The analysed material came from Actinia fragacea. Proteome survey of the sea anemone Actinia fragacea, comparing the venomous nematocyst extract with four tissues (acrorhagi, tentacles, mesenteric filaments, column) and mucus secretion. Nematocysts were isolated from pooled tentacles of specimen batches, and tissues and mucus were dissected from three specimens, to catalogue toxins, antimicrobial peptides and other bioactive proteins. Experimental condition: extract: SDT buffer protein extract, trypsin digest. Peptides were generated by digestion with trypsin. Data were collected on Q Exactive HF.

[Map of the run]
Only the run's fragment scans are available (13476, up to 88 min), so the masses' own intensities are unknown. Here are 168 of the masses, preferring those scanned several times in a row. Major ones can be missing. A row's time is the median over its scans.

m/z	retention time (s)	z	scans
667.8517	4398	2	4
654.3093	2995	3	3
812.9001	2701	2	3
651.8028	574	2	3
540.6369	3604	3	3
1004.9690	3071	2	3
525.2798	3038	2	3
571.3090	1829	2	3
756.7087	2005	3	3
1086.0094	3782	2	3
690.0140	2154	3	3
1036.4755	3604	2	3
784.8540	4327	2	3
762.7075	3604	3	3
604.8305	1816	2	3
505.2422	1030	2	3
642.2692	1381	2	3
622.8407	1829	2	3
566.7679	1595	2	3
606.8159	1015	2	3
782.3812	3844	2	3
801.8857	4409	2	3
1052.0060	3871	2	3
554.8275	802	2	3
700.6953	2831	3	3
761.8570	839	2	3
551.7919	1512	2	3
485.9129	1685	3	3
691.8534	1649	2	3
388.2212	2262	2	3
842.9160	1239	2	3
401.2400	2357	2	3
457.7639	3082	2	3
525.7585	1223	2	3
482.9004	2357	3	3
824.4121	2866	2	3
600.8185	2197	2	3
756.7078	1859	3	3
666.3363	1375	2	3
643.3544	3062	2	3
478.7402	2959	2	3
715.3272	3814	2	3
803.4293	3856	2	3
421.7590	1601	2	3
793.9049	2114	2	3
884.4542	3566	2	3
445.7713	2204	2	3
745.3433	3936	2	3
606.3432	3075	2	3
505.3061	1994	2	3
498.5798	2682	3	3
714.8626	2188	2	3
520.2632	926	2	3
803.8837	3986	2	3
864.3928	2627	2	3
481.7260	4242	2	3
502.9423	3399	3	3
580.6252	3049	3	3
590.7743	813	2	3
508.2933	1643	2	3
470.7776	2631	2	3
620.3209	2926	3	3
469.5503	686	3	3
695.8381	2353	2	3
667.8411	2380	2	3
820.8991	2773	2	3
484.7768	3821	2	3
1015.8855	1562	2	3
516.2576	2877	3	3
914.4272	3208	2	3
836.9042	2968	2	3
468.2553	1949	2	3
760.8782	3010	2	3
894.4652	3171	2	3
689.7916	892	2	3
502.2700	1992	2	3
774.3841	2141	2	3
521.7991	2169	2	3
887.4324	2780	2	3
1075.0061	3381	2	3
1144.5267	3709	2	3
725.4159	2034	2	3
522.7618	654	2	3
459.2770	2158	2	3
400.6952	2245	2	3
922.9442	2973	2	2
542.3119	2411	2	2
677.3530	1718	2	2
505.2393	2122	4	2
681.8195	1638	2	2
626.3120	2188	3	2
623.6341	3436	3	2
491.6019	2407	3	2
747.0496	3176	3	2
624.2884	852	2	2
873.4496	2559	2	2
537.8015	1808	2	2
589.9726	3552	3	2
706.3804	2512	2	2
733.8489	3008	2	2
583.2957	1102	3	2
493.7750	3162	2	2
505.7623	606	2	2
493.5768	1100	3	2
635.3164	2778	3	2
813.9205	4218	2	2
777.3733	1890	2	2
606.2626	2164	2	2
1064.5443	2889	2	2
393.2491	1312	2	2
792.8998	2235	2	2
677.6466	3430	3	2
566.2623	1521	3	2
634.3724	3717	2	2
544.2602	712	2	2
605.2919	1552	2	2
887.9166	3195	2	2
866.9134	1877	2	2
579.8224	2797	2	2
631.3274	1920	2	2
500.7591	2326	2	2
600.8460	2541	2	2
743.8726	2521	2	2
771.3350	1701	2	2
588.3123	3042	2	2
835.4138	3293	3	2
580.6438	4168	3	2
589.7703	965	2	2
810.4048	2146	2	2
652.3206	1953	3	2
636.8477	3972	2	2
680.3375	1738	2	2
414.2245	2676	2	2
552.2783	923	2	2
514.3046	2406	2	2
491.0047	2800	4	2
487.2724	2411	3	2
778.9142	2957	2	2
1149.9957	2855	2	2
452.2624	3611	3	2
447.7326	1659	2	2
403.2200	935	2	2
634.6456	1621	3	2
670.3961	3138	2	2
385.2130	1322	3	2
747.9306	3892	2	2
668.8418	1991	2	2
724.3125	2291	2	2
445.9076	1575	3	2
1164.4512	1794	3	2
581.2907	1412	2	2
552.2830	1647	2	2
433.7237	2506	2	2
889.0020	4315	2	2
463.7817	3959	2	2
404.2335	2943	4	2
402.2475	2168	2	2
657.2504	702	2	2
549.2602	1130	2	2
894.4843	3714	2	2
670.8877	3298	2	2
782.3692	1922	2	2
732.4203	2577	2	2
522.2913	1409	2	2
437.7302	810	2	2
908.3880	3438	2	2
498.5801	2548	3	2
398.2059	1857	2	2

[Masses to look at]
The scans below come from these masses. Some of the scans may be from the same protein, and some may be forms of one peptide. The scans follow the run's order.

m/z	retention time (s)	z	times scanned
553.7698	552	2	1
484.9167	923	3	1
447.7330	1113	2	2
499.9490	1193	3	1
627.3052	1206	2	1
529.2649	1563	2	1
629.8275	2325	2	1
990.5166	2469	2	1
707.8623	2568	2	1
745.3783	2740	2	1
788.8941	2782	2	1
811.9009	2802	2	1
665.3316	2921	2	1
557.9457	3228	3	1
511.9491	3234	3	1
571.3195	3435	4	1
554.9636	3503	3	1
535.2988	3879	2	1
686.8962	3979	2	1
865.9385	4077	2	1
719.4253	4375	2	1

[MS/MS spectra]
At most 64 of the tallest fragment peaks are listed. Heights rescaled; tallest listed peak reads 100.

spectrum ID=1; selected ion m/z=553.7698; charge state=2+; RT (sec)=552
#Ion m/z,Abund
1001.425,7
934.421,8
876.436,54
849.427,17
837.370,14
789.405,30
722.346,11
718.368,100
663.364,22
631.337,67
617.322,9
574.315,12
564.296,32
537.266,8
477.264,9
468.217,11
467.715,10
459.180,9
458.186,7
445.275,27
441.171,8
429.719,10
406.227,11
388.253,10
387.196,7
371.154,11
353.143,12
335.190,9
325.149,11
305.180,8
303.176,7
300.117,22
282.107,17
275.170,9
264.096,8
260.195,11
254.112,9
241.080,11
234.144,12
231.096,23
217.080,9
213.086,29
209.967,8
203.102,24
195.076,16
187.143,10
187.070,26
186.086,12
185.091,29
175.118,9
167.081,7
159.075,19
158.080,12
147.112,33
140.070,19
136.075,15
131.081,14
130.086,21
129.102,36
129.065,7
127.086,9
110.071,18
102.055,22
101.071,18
Likeliest peptide: ETSASGEGGAIK (prob. 99%)
From: Sorbitol dehydrogenase (LOC116290256, A0A6P8HKA1, Actinia tenebrosa)
Matched peaks:
  718.368 y8
  631.337 y7
  876.436 y10
  129.102 y1-18
  147.112 y1
  789.405 y9
  213.086 b2-18
  445.275 y5
  187.070 internal GE
  203.102 a2
  231.096 b2
  102.055 a1
  300.117 b3-18
  130.086 y1-17
  159.075 internal SA
  101.071 internal GA-28
  131.081 internal SA-28
  186.086 internal GGA
  574.315 y6
  260.195 y2
  371.154 b4-18
  388.253 y4
  429.719 y10-18^2
  129.065 internal GA
  458.186 b5-18

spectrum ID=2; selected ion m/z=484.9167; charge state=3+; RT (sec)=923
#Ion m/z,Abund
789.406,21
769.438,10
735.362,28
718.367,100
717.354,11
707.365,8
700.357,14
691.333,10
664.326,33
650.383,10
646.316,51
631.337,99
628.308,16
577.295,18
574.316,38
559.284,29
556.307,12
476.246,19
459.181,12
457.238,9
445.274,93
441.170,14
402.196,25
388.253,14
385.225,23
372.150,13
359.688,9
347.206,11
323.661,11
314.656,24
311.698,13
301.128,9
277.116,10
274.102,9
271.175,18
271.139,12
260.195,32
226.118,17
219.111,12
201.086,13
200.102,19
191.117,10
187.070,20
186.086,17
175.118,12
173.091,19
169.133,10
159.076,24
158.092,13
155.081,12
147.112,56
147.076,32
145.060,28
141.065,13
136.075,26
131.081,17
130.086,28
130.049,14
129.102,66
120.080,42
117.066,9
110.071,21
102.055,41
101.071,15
Against scan 1, the neutral mass is about 346.20 Da heavier. Shared peaks include that scan's y1, y2, y4, y5, y6, y7, y8 and y9. Shifted by that mass: that scan's b2 to 577.295 (b5 here).
Likeliest peptide: KAFETSASGEGGAIK (prob. 99%)
From: Sorbitol dehydrogenase (LOC116290256, A0A6P8HKA1, Actinia tenebrosa)
Matched peaks:
  718.367 y8
  631.337 y7
  445.274 y5
  129.102 y1-18
  147.112 y1
  646.316 b6-18
  120.080 imm F
  102.055 imm E
  574.316 y6
  664.326 b6
  260.195 y2
  559.284 b5-18
  145.060 internal SG
  130.086 y1-17
  735.362 b7
  159.076 internal SA
  789.406 y9
  187.070 internal GE
  476.246 b4
  577.295 b5
  186.086 internal GGA
  131.081 internal SA-28
  700.357 y8-18
  388.253 y4
  141.065 internal SA-18
  219.111 internal AF
  556.307 y6-18
  323.661 b6-18^2
  717.354 b7-18
  347.206 b3
  277.116 internal FE
  191.117 internal AF-28
  117.066 internal SG-28
  359.688 y8^2
  274.102 internal SGE
  707.365 a7

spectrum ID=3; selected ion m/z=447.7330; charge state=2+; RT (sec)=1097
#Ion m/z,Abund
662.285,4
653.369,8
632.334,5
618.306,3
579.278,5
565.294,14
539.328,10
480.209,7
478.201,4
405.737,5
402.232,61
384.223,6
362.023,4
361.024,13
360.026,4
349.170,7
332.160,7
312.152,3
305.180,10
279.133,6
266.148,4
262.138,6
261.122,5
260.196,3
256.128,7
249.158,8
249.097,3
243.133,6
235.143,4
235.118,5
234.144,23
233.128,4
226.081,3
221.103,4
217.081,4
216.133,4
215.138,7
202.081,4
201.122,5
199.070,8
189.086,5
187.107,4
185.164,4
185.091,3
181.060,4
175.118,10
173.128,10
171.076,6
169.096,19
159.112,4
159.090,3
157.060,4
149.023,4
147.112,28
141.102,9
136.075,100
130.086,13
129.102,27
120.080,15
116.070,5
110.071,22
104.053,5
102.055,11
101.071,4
Likeliest peptide: ESLYPASK (prob. 99%)
From: Uncharacterized protein LOC116292208 isoform X1 (LOC116292208, A0A6P8HRL9, Actinia tenebrosa)
Matched peaks:
  136.075 imm Y
  402.232 y4
  147.112 y1
  129.102 y1-18
  234.144 y2
  169.096 internal PA
  565.294 y5
  130.086 y1-17
  102.055 a1
  173.128 internal SL-28
  305.180 y3
  141.102 internal PA-28
  199.070 b2-18
  256.128 internal PAS
  332.160 internal YPA
  384.223 y4-18
  261.122 internal YP
  189.086 a2
  201.122 internal SL
  216.133 y2-18
  233.128 internal YP-28
  217.081 b2
  312.152 b3-18

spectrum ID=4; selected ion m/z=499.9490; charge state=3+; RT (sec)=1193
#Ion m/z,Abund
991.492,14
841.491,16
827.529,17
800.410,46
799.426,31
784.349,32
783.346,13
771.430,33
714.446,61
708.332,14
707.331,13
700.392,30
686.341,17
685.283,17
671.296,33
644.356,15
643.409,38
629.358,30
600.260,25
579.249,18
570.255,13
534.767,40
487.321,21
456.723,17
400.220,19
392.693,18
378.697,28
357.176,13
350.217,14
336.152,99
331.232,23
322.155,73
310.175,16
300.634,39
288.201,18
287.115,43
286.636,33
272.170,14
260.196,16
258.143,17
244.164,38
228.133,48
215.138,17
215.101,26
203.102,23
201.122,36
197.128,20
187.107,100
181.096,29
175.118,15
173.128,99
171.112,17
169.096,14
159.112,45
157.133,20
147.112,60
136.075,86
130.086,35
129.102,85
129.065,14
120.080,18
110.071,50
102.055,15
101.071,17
Likeliest peptide: GGPHNHAIAGVGVALK (prob. 99%)
From: Serine hydroxymethyltransferase (LOC116295461, A0A6P8HUZ8, Actinia tenebrosa)
Matched peaks:
  336.152 b7^2
  129.102 y1-18
  714.446 y8
  147.112 y1
  110.071 imm H
  228.133 internal AGV
  534.767 b12^2
  300.634 b6^2
  643.409 y7
  244.164 y5^2
  130.086 y1-17
  671.296 b7
  600.260 b6
  331.232 y3
  487.321 y5
  392.693 b8^2
  456.723 b10^2
  827.529 y9
  260.196 y2

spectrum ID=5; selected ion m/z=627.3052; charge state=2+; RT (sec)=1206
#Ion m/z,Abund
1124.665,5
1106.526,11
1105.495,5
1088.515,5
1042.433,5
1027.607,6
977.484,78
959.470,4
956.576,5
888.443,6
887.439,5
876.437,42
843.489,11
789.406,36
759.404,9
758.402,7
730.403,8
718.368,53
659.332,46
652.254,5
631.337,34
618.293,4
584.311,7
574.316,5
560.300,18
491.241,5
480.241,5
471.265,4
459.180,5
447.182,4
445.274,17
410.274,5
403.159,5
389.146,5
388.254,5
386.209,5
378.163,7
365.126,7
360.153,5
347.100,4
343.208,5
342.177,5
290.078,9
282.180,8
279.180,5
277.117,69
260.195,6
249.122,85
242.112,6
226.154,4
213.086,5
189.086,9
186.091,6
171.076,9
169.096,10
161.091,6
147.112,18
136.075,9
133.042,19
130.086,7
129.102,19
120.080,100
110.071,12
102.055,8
Relative to scan 1, the neutral mass is about 147.07 Da heavier. Shared peaks include that scan's y2, y4, y5, y6, y7, y8, y9 and y10. Moved by the same mass: scan 1's b2 to 378.163 (b3 here).
Likeliest peptide: FETSASGEGGAIK (prob. 99%)
From: Sorbitol dehydrogenase (LOC116290256, A0A6P8HKA1, Actinia tenebrosa)
Matched peaks:
  120.080 imm F
  249.122 a2
  977.484 y11
  277.117 b2
  718.368 y8
  876.437 y10
  789.406 y9
  631.337 y7
  129.102 y1-18
  147.112 y1
  445.274 y5
  1106.526 y12
  189.086 internal TS
  171.076 internal TS-18
  102.055 imm E
  130.086 y1-17
  378.163 b3
  260.195 y2
  161.091 internal TS-28
  388.254 y4
  1088.515 y12-18
  360.153 b3-18
  574.316 y6
  480.241 y11-18^2
  618.293 precursor-18^2
  447.182 b4-18
  959.470 y11-18

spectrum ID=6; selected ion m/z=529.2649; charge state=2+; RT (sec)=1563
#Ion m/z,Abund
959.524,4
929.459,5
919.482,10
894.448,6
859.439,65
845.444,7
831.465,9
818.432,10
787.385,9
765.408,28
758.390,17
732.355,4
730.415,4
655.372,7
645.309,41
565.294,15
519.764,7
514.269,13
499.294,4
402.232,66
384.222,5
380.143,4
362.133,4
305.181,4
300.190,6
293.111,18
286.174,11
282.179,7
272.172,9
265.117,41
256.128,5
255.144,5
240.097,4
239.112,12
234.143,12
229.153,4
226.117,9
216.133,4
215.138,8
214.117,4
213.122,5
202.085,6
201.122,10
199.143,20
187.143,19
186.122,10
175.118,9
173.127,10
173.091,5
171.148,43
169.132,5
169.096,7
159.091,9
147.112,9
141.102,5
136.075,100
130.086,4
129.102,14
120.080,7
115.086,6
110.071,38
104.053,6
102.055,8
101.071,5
Against scan 3, this peptide measures about 163.06 Da heavier. Recurring here: that scan's y1, y2, y3, y4 and y5. Shifted by that mass: scan 3's b2 to 380.143 (b3 here).
Likeliest peptide: YESLYPASK (prob. 99%)
From: Uncharacterized protein LOC116292208 isoform X1 (LOC116292208, A0A6P8HRL9, Actinia tenebrosa)
Matched peaks:
  136.075 imm Y
  402.232 y4
  265.117 a2
  765.408 y7
  293.111 b2
  565.294 y5
  129.102 y1-18
  234.143 y2
  147.112 y1
  102.055 imm E
  894.448 y8
  256.128 internal PAS
  384.222 y4-18
  305.181 y3
  130.086 y1-17
  216.133 y2-18
  362.133 b3-18
  380.143 b3

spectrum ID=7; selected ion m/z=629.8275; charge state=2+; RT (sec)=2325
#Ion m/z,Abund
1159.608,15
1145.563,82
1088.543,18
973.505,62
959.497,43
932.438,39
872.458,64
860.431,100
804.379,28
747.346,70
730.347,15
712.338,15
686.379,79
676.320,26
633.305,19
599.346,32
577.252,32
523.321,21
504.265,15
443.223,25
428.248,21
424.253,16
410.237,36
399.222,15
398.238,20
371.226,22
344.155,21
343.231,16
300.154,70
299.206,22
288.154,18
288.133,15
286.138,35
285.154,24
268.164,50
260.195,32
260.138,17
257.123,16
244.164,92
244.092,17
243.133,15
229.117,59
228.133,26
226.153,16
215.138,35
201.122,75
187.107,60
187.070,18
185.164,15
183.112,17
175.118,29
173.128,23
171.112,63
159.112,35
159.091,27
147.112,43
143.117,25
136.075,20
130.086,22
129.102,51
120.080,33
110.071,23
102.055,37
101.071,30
Likeliest peptide: IGEVLNEEDLK (prob. 99%)
From: Programmed cell death protein 4 (LOC116296343, A0A6P8HUW4, Actinia tenebrosa)
Matched peaks:
  860.431 y7
  1145.563 y10
  300.154 b3
  747.346 y6
  171.112 b2
  129.102 y1-18
  147.112 y1
  959.497 y8
  102.055 imm E
  286.138 internal GEV
  260.195 y2
  143.117 a2
  371.226 a4
  130.086 y1-17
  633.305 y5
  1088.543 y9
  399.222 b4
  504.265 y4

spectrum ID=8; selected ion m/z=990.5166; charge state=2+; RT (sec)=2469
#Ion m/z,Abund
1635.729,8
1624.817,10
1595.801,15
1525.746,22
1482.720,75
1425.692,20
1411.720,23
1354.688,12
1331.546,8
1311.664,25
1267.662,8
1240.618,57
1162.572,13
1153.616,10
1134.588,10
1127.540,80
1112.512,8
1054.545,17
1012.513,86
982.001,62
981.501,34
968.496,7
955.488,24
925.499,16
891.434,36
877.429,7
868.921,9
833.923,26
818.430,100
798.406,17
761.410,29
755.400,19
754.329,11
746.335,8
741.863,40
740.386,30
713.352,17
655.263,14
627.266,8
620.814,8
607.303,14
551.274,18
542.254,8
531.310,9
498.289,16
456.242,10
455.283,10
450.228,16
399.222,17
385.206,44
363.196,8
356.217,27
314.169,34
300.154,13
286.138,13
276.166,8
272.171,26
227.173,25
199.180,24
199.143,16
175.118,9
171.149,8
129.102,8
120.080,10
Likeliest peptide: VVDALGNAIDGHGPITSSTR (prob. 99%)
From: ATP synthase subunit alpha (LOC116299282, A0A6P8ICY6, Actinia tenebrosa)
Matched peaks:
  818.430 y8
  1012.513 y10
  1127.540 y11
  1482.720 y15
  982.001 precursor-18^2 iso1
  1240.618 y12
  385.206 b4
  741.863 y15^2
  891.434 y18^2
  314.169 b3
  981.501 precursor-18^2
  740.386 b8
  761.410 y7
  833.923 y17^2
  1311.664 y13
  955.488 y9
  1411.720 b15-18
  1425.692 y14
  551.274 y5
  399.222 internal VDAL
  798.406 y16^2
  713.352 y14^2
  199.143 b2
  450.228 y4
  498.289 b5
  1595.801 y16
  1162.572 b12
  300.154 internal DAL
  286.138 internal VDA
  1134.588 a12
  175.118 y1
  171.149 a2
  620.814 y12^2
  276.166 y2
  363.196 y3
  968.496 b10

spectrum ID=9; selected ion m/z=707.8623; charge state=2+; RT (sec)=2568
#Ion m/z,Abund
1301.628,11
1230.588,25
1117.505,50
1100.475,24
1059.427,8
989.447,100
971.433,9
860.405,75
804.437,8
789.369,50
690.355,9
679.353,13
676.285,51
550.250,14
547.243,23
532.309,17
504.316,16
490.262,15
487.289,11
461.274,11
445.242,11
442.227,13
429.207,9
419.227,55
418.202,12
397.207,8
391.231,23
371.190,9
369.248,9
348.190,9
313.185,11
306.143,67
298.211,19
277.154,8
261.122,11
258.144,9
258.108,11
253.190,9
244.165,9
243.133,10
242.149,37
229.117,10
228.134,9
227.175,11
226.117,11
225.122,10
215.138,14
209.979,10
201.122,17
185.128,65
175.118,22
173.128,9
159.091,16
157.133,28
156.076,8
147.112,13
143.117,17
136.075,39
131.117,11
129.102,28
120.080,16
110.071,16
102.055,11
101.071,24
Likeliest peptide: IALQEALEENER (prob. 99%)
From: Geminin-like (LOC116290787, A0A6P8HDK1, Actinia tenebrosa)
Matched peaks:
  989.447 y8
  860.405 y7
  185.128 b2
  676.285 y5
  1117.505 y9
  789.369 y6
  242.149 internal LQ
  157.133 a2
  1230.588 y10
  101.071 imm Q
  1100.475 y9-17
  547.243 y4
  175.118 y1
  298.211 b3
  550.250 y9-18^2
  215.138 internal LE-28
  442.227 internal ALQE
  418.202 y3
  313.185 internal ALQ
  1301.628 y11
  102.055 imm E
  258.108 internal QE
  225.122 internal LE-18
  243.133 internal LE
  971.433 y8-18
  371.190 internal LQE

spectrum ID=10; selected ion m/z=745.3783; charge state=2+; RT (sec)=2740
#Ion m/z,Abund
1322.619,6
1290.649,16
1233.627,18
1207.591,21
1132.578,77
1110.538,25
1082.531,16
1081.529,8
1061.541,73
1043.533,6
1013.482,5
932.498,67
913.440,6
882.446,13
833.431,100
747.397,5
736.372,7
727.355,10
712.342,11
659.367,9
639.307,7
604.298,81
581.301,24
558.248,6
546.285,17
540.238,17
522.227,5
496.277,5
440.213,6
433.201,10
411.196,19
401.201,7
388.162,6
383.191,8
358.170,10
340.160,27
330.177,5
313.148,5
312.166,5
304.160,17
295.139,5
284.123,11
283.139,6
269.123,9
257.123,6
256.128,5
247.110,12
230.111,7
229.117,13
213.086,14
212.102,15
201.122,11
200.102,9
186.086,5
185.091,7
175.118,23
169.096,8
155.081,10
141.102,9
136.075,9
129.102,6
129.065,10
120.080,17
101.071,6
Likeliest peptide: AGAGTAEVSSILEER (prob. 99%)
From: ATP synthase subunit alpha (LOC116299282, A0A6P8ICY6, Actinia tenebrosa)
Matched peaks:
  833.431 y7
  1132.578 y10
  1061.541 y9
  932.498 y8
  340.160 b5-18
  175.118 y1
  411.196 b6-18
  1233.627 y11
  546.285 y4
  540.238 b7-18
  304.160 y2
  1290.649 y12
  212.102 internal AGT-18
  229.117 internal EV
  201.122 internal SI
  433.201 y3
  358.170 b5
  129.065 b2
  200.102 b3
  659.367 y5
  230.111 internal AGT
  736.372 precursor-18^2
  401.201 internal TAEV
  639.307 b8-18
  1043.533 y9-18
  257.123 b4
  558.248 b7
  101.071 a2
  330.177 a5
  186.086 internal GAG

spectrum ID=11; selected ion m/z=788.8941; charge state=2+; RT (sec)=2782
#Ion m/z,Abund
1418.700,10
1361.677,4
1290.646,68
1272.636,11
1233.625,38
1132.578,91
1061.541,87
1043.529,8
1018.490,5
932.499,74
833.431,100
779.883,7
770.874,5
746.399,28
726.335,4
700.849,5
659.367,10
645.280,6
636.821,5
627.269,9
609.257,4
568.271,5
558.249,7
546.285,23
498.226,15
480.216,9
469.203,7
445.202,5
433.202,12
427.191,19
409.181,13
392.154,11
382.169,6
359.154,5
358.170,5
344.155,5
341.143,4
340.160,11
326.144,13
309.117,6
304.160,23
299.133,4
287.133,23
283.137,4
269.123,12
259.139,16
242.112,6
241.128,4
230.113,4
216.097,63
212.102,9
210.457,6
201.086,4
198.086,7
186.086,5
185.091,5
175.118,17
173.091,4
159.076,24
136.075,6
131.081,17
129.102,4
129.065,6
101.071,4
Compared with scan 10, this peptide measures about 87.03 Da heavier. The peaks in common include that scan's y4, y5, y7, y8, y9, y10, y11 and y12. Moved by the same mass: scan 10's b2 to 216.097 (b3 here), b3 to 287.133 (b4 here), b4 to 344.155 (b5 here), b5 to 445.202 (b6 here), b7 to 645.280 (b8 here).
Likeliest peptide: SAGAGTAEVSSILEER (prob. 99%)
From: ATP synthase subunit alpha (LOC116299282, A0A6P8ICY6, Actinia tenebrosa)
Matched peaks:
  833.431 y7
  1132.578 y10
  1061.541 y9
  932.499 y8
  1290.646 y12
  216.097 b3
  1233.625 y11
  746.399 y6
  159.076 b2
  287.133 b4
  546.285 y4
  304.160 y2
  427.191 b6-18
  175.118 y1
  131.081 a2
  259.139 a4
  498.226 b7-18
  326.144 b5-18
  269.123 b4-18
  433.202 y3
  1272.636 y12-18
  659.367 y5
  1418.700 y14
  627.269 b8-18
  212.102 internal AGT-18
  1043.529 y9-18
  779.883 precursor-18^2
  198.086 b3-18
  129.065 internal AG
  645.280 b8
  359.154 internal GTAE
  700.849 y14-18^2
  636.821 y12-18^2
  445.202 b6
  344.155 b5
  186.086 internal GAG
  173.091 internal TA
  1361.677 y13
  726.335 b9-18
  201.086 internal AE
  230.113 internal AGT
  101.071 internal AG-28

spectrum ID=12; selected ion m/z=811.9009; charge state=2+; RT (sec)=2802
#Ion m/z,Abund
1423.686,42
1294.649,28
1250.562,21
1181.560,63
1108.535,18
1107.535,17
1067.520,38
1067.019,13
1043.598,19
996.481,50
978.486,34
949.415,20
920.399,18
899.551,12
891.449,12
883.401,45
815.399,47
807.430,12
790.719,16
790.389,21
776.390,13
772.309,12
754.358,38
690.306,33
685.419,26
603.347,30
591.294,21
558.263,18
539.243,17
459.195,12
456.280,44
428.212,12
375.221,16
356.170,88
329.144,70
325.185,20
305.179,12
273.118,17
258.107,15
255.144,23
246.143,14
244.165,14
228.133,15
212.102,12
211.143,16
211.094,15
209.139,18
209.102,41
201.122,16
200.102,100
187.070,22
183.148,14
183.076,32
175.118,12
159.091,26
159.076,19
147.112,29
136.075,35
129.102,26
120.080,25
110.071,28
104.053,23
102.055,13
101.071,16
Likeliest peptide: AQELNALEYSEIDK (prob. 99%)
From: Alpha-actinin-1-like (LOC116297027, A0A6P8HXB0, Actinia tenebrosa)
Matched peaks:
  200.102 b2
  329.144 b3
  1181.560 y10
  996.481 y8
  883.401 y7
  1423.686 y12
  1067.520 y9
  754.358 y6
  136.075 imm Y
  183.076 b2-17
  147.112 y1
  1294.649 y11
  129.102 y1-18
  591.294 y5
  539.243 b5-17
  101.071 imm Q
  375.221 y3
  258.107 internal QE
  228.133 internal LN
  102.055 imm E
  428.212 internal ELNA

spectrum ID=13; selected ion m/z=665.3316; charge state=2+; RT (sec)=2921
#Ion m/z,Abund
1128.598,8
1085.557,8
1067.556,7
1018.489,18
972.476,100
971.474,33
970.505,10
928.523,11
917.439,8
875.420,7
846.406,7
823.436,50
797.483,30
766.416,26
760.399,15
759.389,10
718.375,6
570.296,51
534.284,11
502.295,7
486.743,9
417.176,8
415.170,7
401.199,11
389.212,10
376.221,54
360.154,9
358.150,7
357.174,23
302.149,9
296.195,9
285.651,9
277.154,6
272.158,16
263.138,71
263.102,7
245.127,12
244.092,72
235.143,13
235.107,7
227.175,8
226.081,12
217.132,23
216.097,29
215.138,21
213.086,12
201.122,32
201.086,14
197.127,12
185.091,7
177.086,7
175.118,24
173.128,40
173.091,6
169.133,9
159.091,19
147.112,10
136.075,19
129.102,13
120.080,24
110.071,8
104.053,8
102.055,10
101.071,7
Likeliest peptide: FDPFGPVPPGGSR (prob. 99%)
From: Proteasome inhibitor PI31 subunit (LOC116297691, A0A6P8IAU1, Actinia tenebrosa)
Matched peaks:
  570.296 y6
  823.436 y9
  766.416 y8
  120.080 imm F
  175.118 y1
  534.284 y11^2
  970.505 y10
  285.651 y6^2
  360.154 b3
  302.149 internal PFG
  417.176 internal DPFG
  263.102 b2
  235.107 a2
  1067.556 y11

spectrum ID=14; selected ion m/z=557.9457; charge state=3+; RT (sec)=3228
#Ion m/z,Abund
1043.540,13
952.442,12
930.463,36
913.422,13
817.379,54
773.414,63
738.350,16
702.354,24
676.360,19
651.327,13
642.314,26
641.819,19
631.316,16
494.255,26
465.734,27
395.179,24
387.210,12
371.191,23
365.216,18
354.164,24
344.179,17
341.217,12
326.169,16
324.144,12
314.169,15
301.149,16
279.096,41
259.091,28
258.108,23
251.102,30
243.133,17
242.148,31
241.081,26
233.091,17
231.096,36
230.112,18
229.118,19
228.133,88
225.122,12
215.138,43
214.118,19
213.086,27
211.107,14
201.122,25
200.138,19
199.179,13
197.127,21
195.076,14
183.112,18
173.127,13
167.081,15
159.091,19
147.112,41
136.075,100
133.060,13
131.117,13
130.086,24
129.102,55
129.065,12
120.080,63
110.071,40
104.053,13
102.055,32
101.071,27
Likeliest peptide: EEIQELLDAHEAFK (prob. 99%)
From: Alpha-actinin-1-like (LOC116297027, A0A6P8HXB0, Actinia tenebrosa)
Matched peaks:
  120.080 imm F
  129.102 y1-18
  817.379 y7
  147.112 y1
  110.071 imm H
  231.096 a2
  930.463 y8
  102.055 a1
  259.091 b2
  101.071 imm Q
  465.734 y8^2
  241.081 b2-18
  494.255 y4
  642.314 y11-17^2
  130.086 y1-17
  702.354 y6
  354.164 b3-18
  371.191 internal EIQ
  641.819 y11-18^2
  365.216 y3
  183.112 y3^2
  344.179 a3
  631.316 y5
  1043.540 y9

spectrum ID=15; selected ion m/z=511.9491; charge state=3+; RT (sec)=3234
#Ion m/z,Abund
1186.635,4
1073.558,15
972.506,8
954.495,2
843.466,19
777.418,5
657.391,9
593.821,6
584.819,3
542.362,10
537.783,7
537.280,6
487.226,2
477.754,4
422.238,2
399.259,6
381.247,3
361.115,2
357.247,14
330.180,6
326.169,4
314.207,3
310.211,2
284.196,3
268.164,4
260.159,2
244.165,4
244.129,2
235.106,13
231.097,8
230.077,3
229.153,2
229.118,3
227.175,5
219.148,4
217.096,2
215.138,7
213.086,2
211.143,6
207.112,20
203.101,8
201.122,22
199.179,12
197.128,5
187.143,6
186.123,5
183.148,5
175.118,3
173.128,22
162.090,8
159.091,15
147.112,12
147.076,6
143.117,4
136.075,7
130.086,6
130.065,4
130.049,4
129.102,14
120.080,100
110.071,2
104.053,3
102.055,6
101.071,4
Likeliest peptide: FSILTEWDGKPIK (prob. 99%)
From: Uncharacterized protein LOC116292208 isoform X1 (LOC116292208, A0A6P8HRL9, Actinia tenebrosa)
Matched peaks:
  120.080 imm F
  201.122 internal SI
  173.128 internal SI-28
  207.112 a2
  843.466 y7
  159.091 imm W
  1073.558 y9
  357.247 y3
  129.102 y1-18
  235.106 b2
  199.179 internal IL-28
  147.112 y1
  542.362 y5
  657.391 y6
  972.506 y8
  231.097 internal TE
  203.101 internal TE-28
  537.783 y9^2 iso1
  215.138 internal LT
  537.280 y9^2
  593.821 y10^2
  130.086 y1-17
  102.055 imm E
  187.143 internal LT-28
  211.143 internal PI
  330.180 b3-18
  227.175 internal IL
  197.128 internal LT-18
  183.148 internal PI-28
  186.123 internal GK
  477.754 y8-18^2
  1186.635 y10
  314.207 internal SIL
  584.819 y10-18^2
  954.495 y8-18
  422.238 y7^2
  487.226 internal WDGK
  217.096 b2-18
  213.086 internal TE-18

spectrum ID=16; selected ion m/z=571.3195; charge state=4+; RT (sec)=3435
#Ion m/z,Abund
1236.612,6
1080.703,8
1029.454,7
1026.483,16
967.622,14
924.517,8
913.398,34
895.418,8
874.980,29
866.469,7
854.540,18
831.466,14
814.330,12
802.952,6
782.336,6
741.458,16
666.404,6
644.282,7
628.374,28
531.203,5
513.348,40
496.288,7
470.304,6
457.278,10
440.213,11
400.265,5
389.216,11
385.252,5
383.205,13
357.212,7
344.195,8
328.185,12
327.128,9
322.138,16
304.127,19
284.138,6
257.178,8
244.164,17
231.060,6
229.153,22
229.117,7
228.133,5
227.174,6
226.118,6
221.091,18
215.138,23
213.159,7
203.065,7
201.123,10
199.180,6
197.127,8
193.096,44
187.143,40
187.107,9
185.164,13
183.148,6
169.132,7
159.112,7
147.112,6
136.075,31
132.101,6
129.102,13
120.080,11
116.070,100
Likeliest peptide: GYTIVSGGTDNHLILLDLRPK (prob. 99%)
From: Serine hydroxymethyltransferase (LOC116295461, A0A6P8HUZ8, Actinia tenebrosa)
Matched peaks:
  193.096 a2
  187.143 internal TI-28
  513.348 y4
  136.075 imm Y
  874.980 y16^2
  628.374 y5
  215.138 internal TI
  304.127 b3-18
  854.540 y7
  221.091 b2
  244.164 y2
  741.458 y6
  322.138 b3
  831.466 y15^2
  967.622 y8
  185.164 internal IV-28
  129.102 y1-18
  201.123 internal LD-28
  187.107 internal VS
  924.517 y17^2
  1080.703 y9
  257.178 y4^2
  197.127 internal TI-18
  866.469 y16-17^2
  213.159 internal IV
  159.112 internal VS-28
  229.117 internal LD
  357.212 internal IVSG
  199.180 internal LI-28
  666.404 y11^2
  147.112 y1
  227.174 internal LI
  802.952 y14^2
  400.265 y3

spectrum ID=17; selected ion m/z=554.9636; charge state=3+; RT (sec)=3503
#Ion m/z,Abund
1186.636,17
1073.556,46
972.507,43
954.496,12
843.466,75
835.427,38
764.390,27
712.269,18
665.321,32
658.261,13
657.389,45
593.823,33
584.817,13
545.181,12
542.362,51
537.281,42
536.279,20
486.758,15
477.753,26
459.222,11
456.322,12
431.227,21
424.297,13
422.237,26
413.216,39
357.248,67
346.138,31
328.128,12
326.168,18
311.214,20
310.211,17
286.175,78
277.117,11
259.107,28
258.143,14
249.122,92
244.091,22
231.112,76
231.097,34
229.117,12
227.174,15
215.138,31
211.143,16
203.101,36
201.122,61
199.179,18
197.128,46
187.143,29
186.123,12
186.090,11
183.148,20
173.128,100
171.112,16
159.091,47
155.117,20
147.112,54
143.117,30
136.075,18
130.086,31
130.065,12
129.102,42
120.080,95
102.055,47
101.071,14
Compared with scan 15, this peptide measures about 129.04 Da heavier. The peaks in common include that scan's y6, y7, y7^2, y8, y9, y9^2, y10 and y10^2.
Likeliest peptide: EFSILTEWDGKPIK (prob. 99%)
From: Uncharacterized protein LOC116292208 isoform X1 (LOC116292208, A0A6P8HRL9, Actinia tenebrosa)
Matched peaks:
  173.128 internal SI-28
  120.080 imm F
  249.122 a2
  843.466 y7
  357.248 y3
  201.122 internal SI
  147.112 y1
  542.362 y5
  159.091 imm W
  102.055 a1
  1073.556 y9
  197.128 internal LT-18
  657.389 y6
  972.507 y8
  129.102 y1-18
  537.281 y9^2
  203.101 internal TE-28
  231.097 internal TE
  593.823 y10^2
  215.138 internal LT
  346.138 b3-18
  130.086 y1-17
  187.143 internal LT-28
  259.107 b2-18
  422.237 y7^2
  477.753 y8-18^2
  183.148 internal PI-28
  199.179 internal IL-28
  1186.636 y10
  211.143 internal PI
  227.174 internal IL
  486.758 y8^2
  584.817 y10-18^2
  186.123 internal GK
  954.496 y8-18
  459.222 b4-18
  277.117 b2

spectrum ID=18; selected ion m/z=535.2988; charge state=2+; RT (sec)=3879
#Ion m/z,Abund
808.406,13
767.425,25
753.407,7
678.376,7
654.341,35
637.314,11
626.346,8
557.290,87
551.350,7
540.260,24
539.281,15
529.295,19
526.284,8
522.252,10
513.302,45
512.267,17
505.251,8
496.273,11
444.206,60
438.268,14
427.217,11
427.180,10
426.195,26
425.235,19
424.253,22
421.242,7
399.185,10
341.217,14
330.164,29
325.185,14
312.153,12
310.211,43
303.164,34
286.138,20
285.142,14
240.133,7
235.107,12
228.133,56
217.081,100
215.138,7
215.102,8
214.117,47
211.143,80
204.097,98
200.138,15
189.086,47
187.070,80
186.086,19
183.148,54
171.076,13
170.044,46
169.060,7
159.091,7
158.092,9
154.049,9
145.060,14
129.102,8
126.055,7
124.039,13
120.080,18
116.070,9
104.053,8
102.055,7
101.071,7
Likeliest peptide: SEINLPIVNA (prob. 99%)
From: Sorbitol dehydrogenase (LOC116290256, A0A6P8HKA1, Actinia tenebrosa)
Matched peaks:
  217.081 b2
  204.097 y2
  557.290 b5
  211.143 internal LP
  187.070 y2-17
  444.206 b4
  228.133 internal IN
  183.148 internal LP-28
  189.086 a2
  214.117 internal VN
  513.302 y5
  310.211 internal PIV
  654.341 b6
  303.164 y3
  330.164 b3
  426.195 b4-18
  767.425 b7
  540.260 b5-17
  424.253 internal PIVN
  286.138 y3-17
  186.086 y2-18
  529.295 a5
  200.138 internal IN-28
  539.281 b5-18
  341.217 internal INL
  438.268 internal INLP
  325.185 internal NLP
  312.153 b3-18
  637.314 b6-17
  496.273 y5-17
  427.180 b4-17
  626.346 a6
  102.055 imm E

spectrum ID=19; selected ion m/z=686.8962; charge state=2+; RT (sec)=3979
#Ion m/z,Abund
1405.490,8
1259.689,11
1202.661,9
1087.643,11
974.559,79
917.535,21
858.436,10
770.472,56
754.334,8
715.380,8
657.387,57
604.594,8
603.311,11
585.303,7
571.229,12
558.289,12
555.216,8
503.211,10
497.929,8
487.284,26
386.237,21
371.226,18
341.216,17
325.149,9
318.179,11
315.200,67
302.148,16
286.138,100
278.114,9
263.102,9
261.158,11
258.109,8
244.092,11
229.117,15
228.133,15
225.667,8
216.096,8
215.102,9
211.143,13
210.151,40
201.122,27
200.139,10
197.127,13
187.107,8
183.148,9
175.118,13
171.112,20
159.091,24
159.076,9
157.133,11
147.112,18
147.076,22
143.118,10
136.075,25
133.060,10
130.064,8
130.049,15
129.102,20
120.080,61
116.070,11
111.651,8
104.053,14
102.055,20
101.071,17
Likeliest peptide: LGDLGFLGITAPAK (prob. 99%)
From: Isovaleryl-CoA dehydrogenase, mitochondrial (LOC116296749, A0A6P8HZ27, Actinia tenebrosa)
Matched peaks:
  286.138 b3
  974.559 y10
  315.200 y3
  120.080 imm F
  657.387 y7
  770.472 y8
  201.122 y2-17
  487.284 y5
  386.237 y4
  917.535 y9
  171.112 b2
  129.102 y1-18
  147.112 y1
  229.117 internal DL
  318.179 internal LGF
  1259.689 y13
  1087.643 y11
  603.311 b6
  261.158 internal FL
  200.139 y2-18
  143.118 a2
  1202.661 y12
  585.303 b6-18

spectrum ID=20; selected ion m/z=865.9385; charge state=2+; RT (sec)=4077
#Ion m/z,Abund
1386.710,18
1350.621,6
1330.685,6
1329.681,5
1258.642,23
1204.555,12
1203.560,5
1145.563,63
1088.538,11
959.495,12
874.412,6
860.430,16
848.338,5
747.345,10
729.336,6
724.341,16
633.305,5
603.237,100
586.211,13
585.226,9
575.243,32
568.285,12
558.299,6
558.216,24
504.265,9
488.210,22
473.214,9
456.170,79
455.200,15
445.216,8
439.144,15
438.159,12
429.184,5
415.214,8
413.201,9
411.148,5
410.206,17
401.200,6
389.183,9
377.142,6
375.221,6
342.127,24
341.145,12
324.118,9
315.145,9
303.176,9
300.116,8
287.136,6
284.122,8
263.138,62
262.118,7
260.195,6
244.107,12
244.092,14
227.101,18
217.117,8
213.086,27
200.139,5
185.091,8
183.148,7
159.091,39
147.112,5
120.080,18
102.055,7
Relative to scan 7, the neutral mass is about 472.22 Da heavier. Recurring here: scan 7's y2, y4, y5, y6, y7, y8, y9 and y10.
Likeliest peptide: GTWGAIGEVLNEEDLK (prob. 99%)
From: Programmed cell death protein 4 (LOC116296343, A0A6P8HUW4, Actinia tenebrosa)
Matched peaks:
  1145.563 y10
  159.091 imm W
  1258.642 y11
  1386.710 y13
  860.430 y7
  455.200 b5-18
  959.495 y8
  568.285 b6-18
  1088.538 y9
  747.345 y6
  315.145 internal WGA
  473.214 b5
  504.265 y4
  445.216 a5
  102.055 imm E
  1330.685 y12 iso1
  260.195 y2
  375.221 y3
  729.336 y6-18
  633.305 y5
  1329.681 y12
  147.112 y1

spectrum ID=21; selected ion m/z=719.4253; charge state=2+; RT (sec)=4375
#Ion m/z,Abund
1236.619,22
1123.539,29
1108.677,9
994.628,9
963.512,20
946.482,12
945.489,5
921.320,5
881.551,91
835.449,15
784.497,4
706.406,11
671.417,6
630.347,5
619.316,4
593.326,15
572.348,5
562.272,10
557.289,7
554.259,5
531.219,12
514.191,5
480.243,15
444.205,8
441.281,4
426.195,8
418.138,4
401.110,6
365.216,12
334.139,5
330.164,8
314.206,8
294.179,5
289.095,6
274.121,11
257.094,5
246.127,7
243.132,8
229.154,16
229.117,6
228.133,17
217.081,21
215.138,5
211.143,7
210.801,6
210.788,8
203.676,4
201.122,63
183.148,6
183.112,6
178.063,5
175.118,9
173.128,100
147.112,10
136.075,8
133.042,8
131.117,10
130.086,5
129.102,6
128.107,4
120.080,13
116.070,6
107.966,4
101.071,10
Relative to scan 18, this peptide measures about 368.25 Da heavier. Recurring here: that scan's b2, b3, b4 and b5. Moved by the same mass: that scan's y2 to 572.348 (y5 here), y3 to 671.417 (y6 here), y5 to 881.551 (y8 here).
Likeliest peptide: SEINLPIVNALVR (prob. 99%)
From: Sorbitol dehydrogenase (LOC116290256, A0A6P8HKA1, Actinia tenebrosa)
Matched peaks:
  881.551 y8
  217.081 b2
  963.512 b9-17
  1108.677 y10
  994.628 y9
  175.118 y1
  426.195 b4-18
  444.205 b4
  330.164 b3
  557.289 b5
  671.417 y6
  572.348 y5
  441.281 y8^2
  784.497 y7

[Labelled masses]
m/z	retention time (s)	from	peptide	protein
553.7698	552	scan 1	ETSASGEGGAIK	Sorbitol dehydrogenase (A0A6P8HKA1)
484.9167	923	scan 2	KAFETSASGEGGAIK	Sorbitol dehydrogenase (A0A6P8HKA1)
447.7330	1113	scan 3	ESLYPASK	Uncharacterized protein LOC116292208 isoform X1 (A0A6P8HRL9)
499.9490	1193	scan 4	GGPHNHAIAGVGVALK	Serine hydroxymethyltransferase (A0A6P8HUZ8)
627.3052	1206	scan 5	FETSASGEGGAIK	Sorbitol dehydrogenase (A0A6P8HKA1)
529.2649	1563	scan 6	YESLYPASK	Uncharacterized protein LOC116292208 isoform X1 (A0A6P8HRL9)
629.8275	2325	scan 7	IGEVLNEEDLK	Programmed cell death protein 4 (A0A6P8HUW4)
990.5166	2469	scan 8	VVDALGNAIDGHGPITSSTR	ATP synthase subunit alpha (A0A6P8ICY6)
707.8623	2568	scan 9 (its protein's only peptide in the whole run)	IALQEALEENER	Geminin-like (A0A6P8HDK1) (rests on one peptide)
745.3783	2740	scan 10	AGAGTAEVSSILEER	ATP synthase subunit alpha (A0A6P8ICY6)
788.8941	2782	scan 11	SAGAGTAEVSSILEER	ATP synthase subunit alpha (A0A6P8ICY6)
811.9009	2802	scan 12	AQELNALEYSEIDK	Alpha-actinin-1-like (A0A6P8HXB0)
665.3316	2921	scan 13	FDPFGPVPPGGSR	Proteasome inhibitor PI31 subunit (A0A6P8IAU1)
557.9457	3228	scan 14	EEIQELLDAHEAFK	Alpha-actinin-1-like (A0A6P8HXB0)
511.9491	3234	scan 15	FSILTEWDGKPIK	Uncharacterized protein LOC116292208 isoform X1 (A0A6P8HRL9)
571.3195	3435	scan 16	GYTIVSGGTDNHLILLDLRPK	Serine hydroxymethyltransferase (A0A6P8HUZ8)
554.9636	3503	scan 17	EFSILTEWDGKPIK	Uncharacterized protein LOC116292208 isoform X1 (A0A6P8HRL9)
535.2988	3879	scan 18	SEINLPIVNA	Sorbitol dehydrogenase (A0A6P8HKA1)
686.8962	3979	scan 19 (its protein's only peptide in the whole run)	LGDLGFLGITAPAK	Isovaleryl-CoA dehydrogenase, mitochondrial (A0A6P8HZ27) (rests on one peptide)
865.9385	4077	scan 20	GTWGAIGEVLNEEDLK	Programmed cell death protein 4 (A0A6P8HUW4)
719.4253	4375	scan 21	SEINLPIVNALVR	Sorbitol dehydrogenase (A0A6P8HKA1)

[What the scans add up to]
- Scans 1, 2, 5, 18 and 21: 5 peptides of Sorbitol dehydrogenase (LOC116290256, A0A6P8HKA1, Actinia tenebrosa). These scans cover residues 275-287 and 330-344 of its 351 residues.
- Scans 3, 6, 15 and 17: 4 peptides of Uncharacterized protein LOC116292208 isoform X1 (LOC116292208, A0A6P8HRL9, Actinia tenebrosa). These scans cover residues 781-794 and 927-935 of its 972 residues.
- Scans 4 and 16: 2 peptides of Serine hydroxymethyltransferase (LOC116295461, A0A6P8HUZ8, Actinia tenebrosa). These scans cover residues 315-330 and 359-379 of its 495 residues.
- Scans 7 and 20: 2 peptides of Programmed cell death protein 4 (LOC116296343, A0A6P8HUW4, Actinia tenebrosa). These scans cover residues 81-96 of its 434 residues.
- Scans 8, 10 and 11: 3 peptides of ATP synthase subunit alpha (LOC116299282, A0A6P8ICY6, Actinia tenebrosa). These scans cover residues 45-60 and 152-171 of its 554 residues.
- Scans 12 and 14: 2 peptides of Alpha-actinin-1-like (LOC116297027, A0A6P8HXB0, Actinia tenebrosa). These scans cover residues 453-466 and 537-550 of its 880 residues.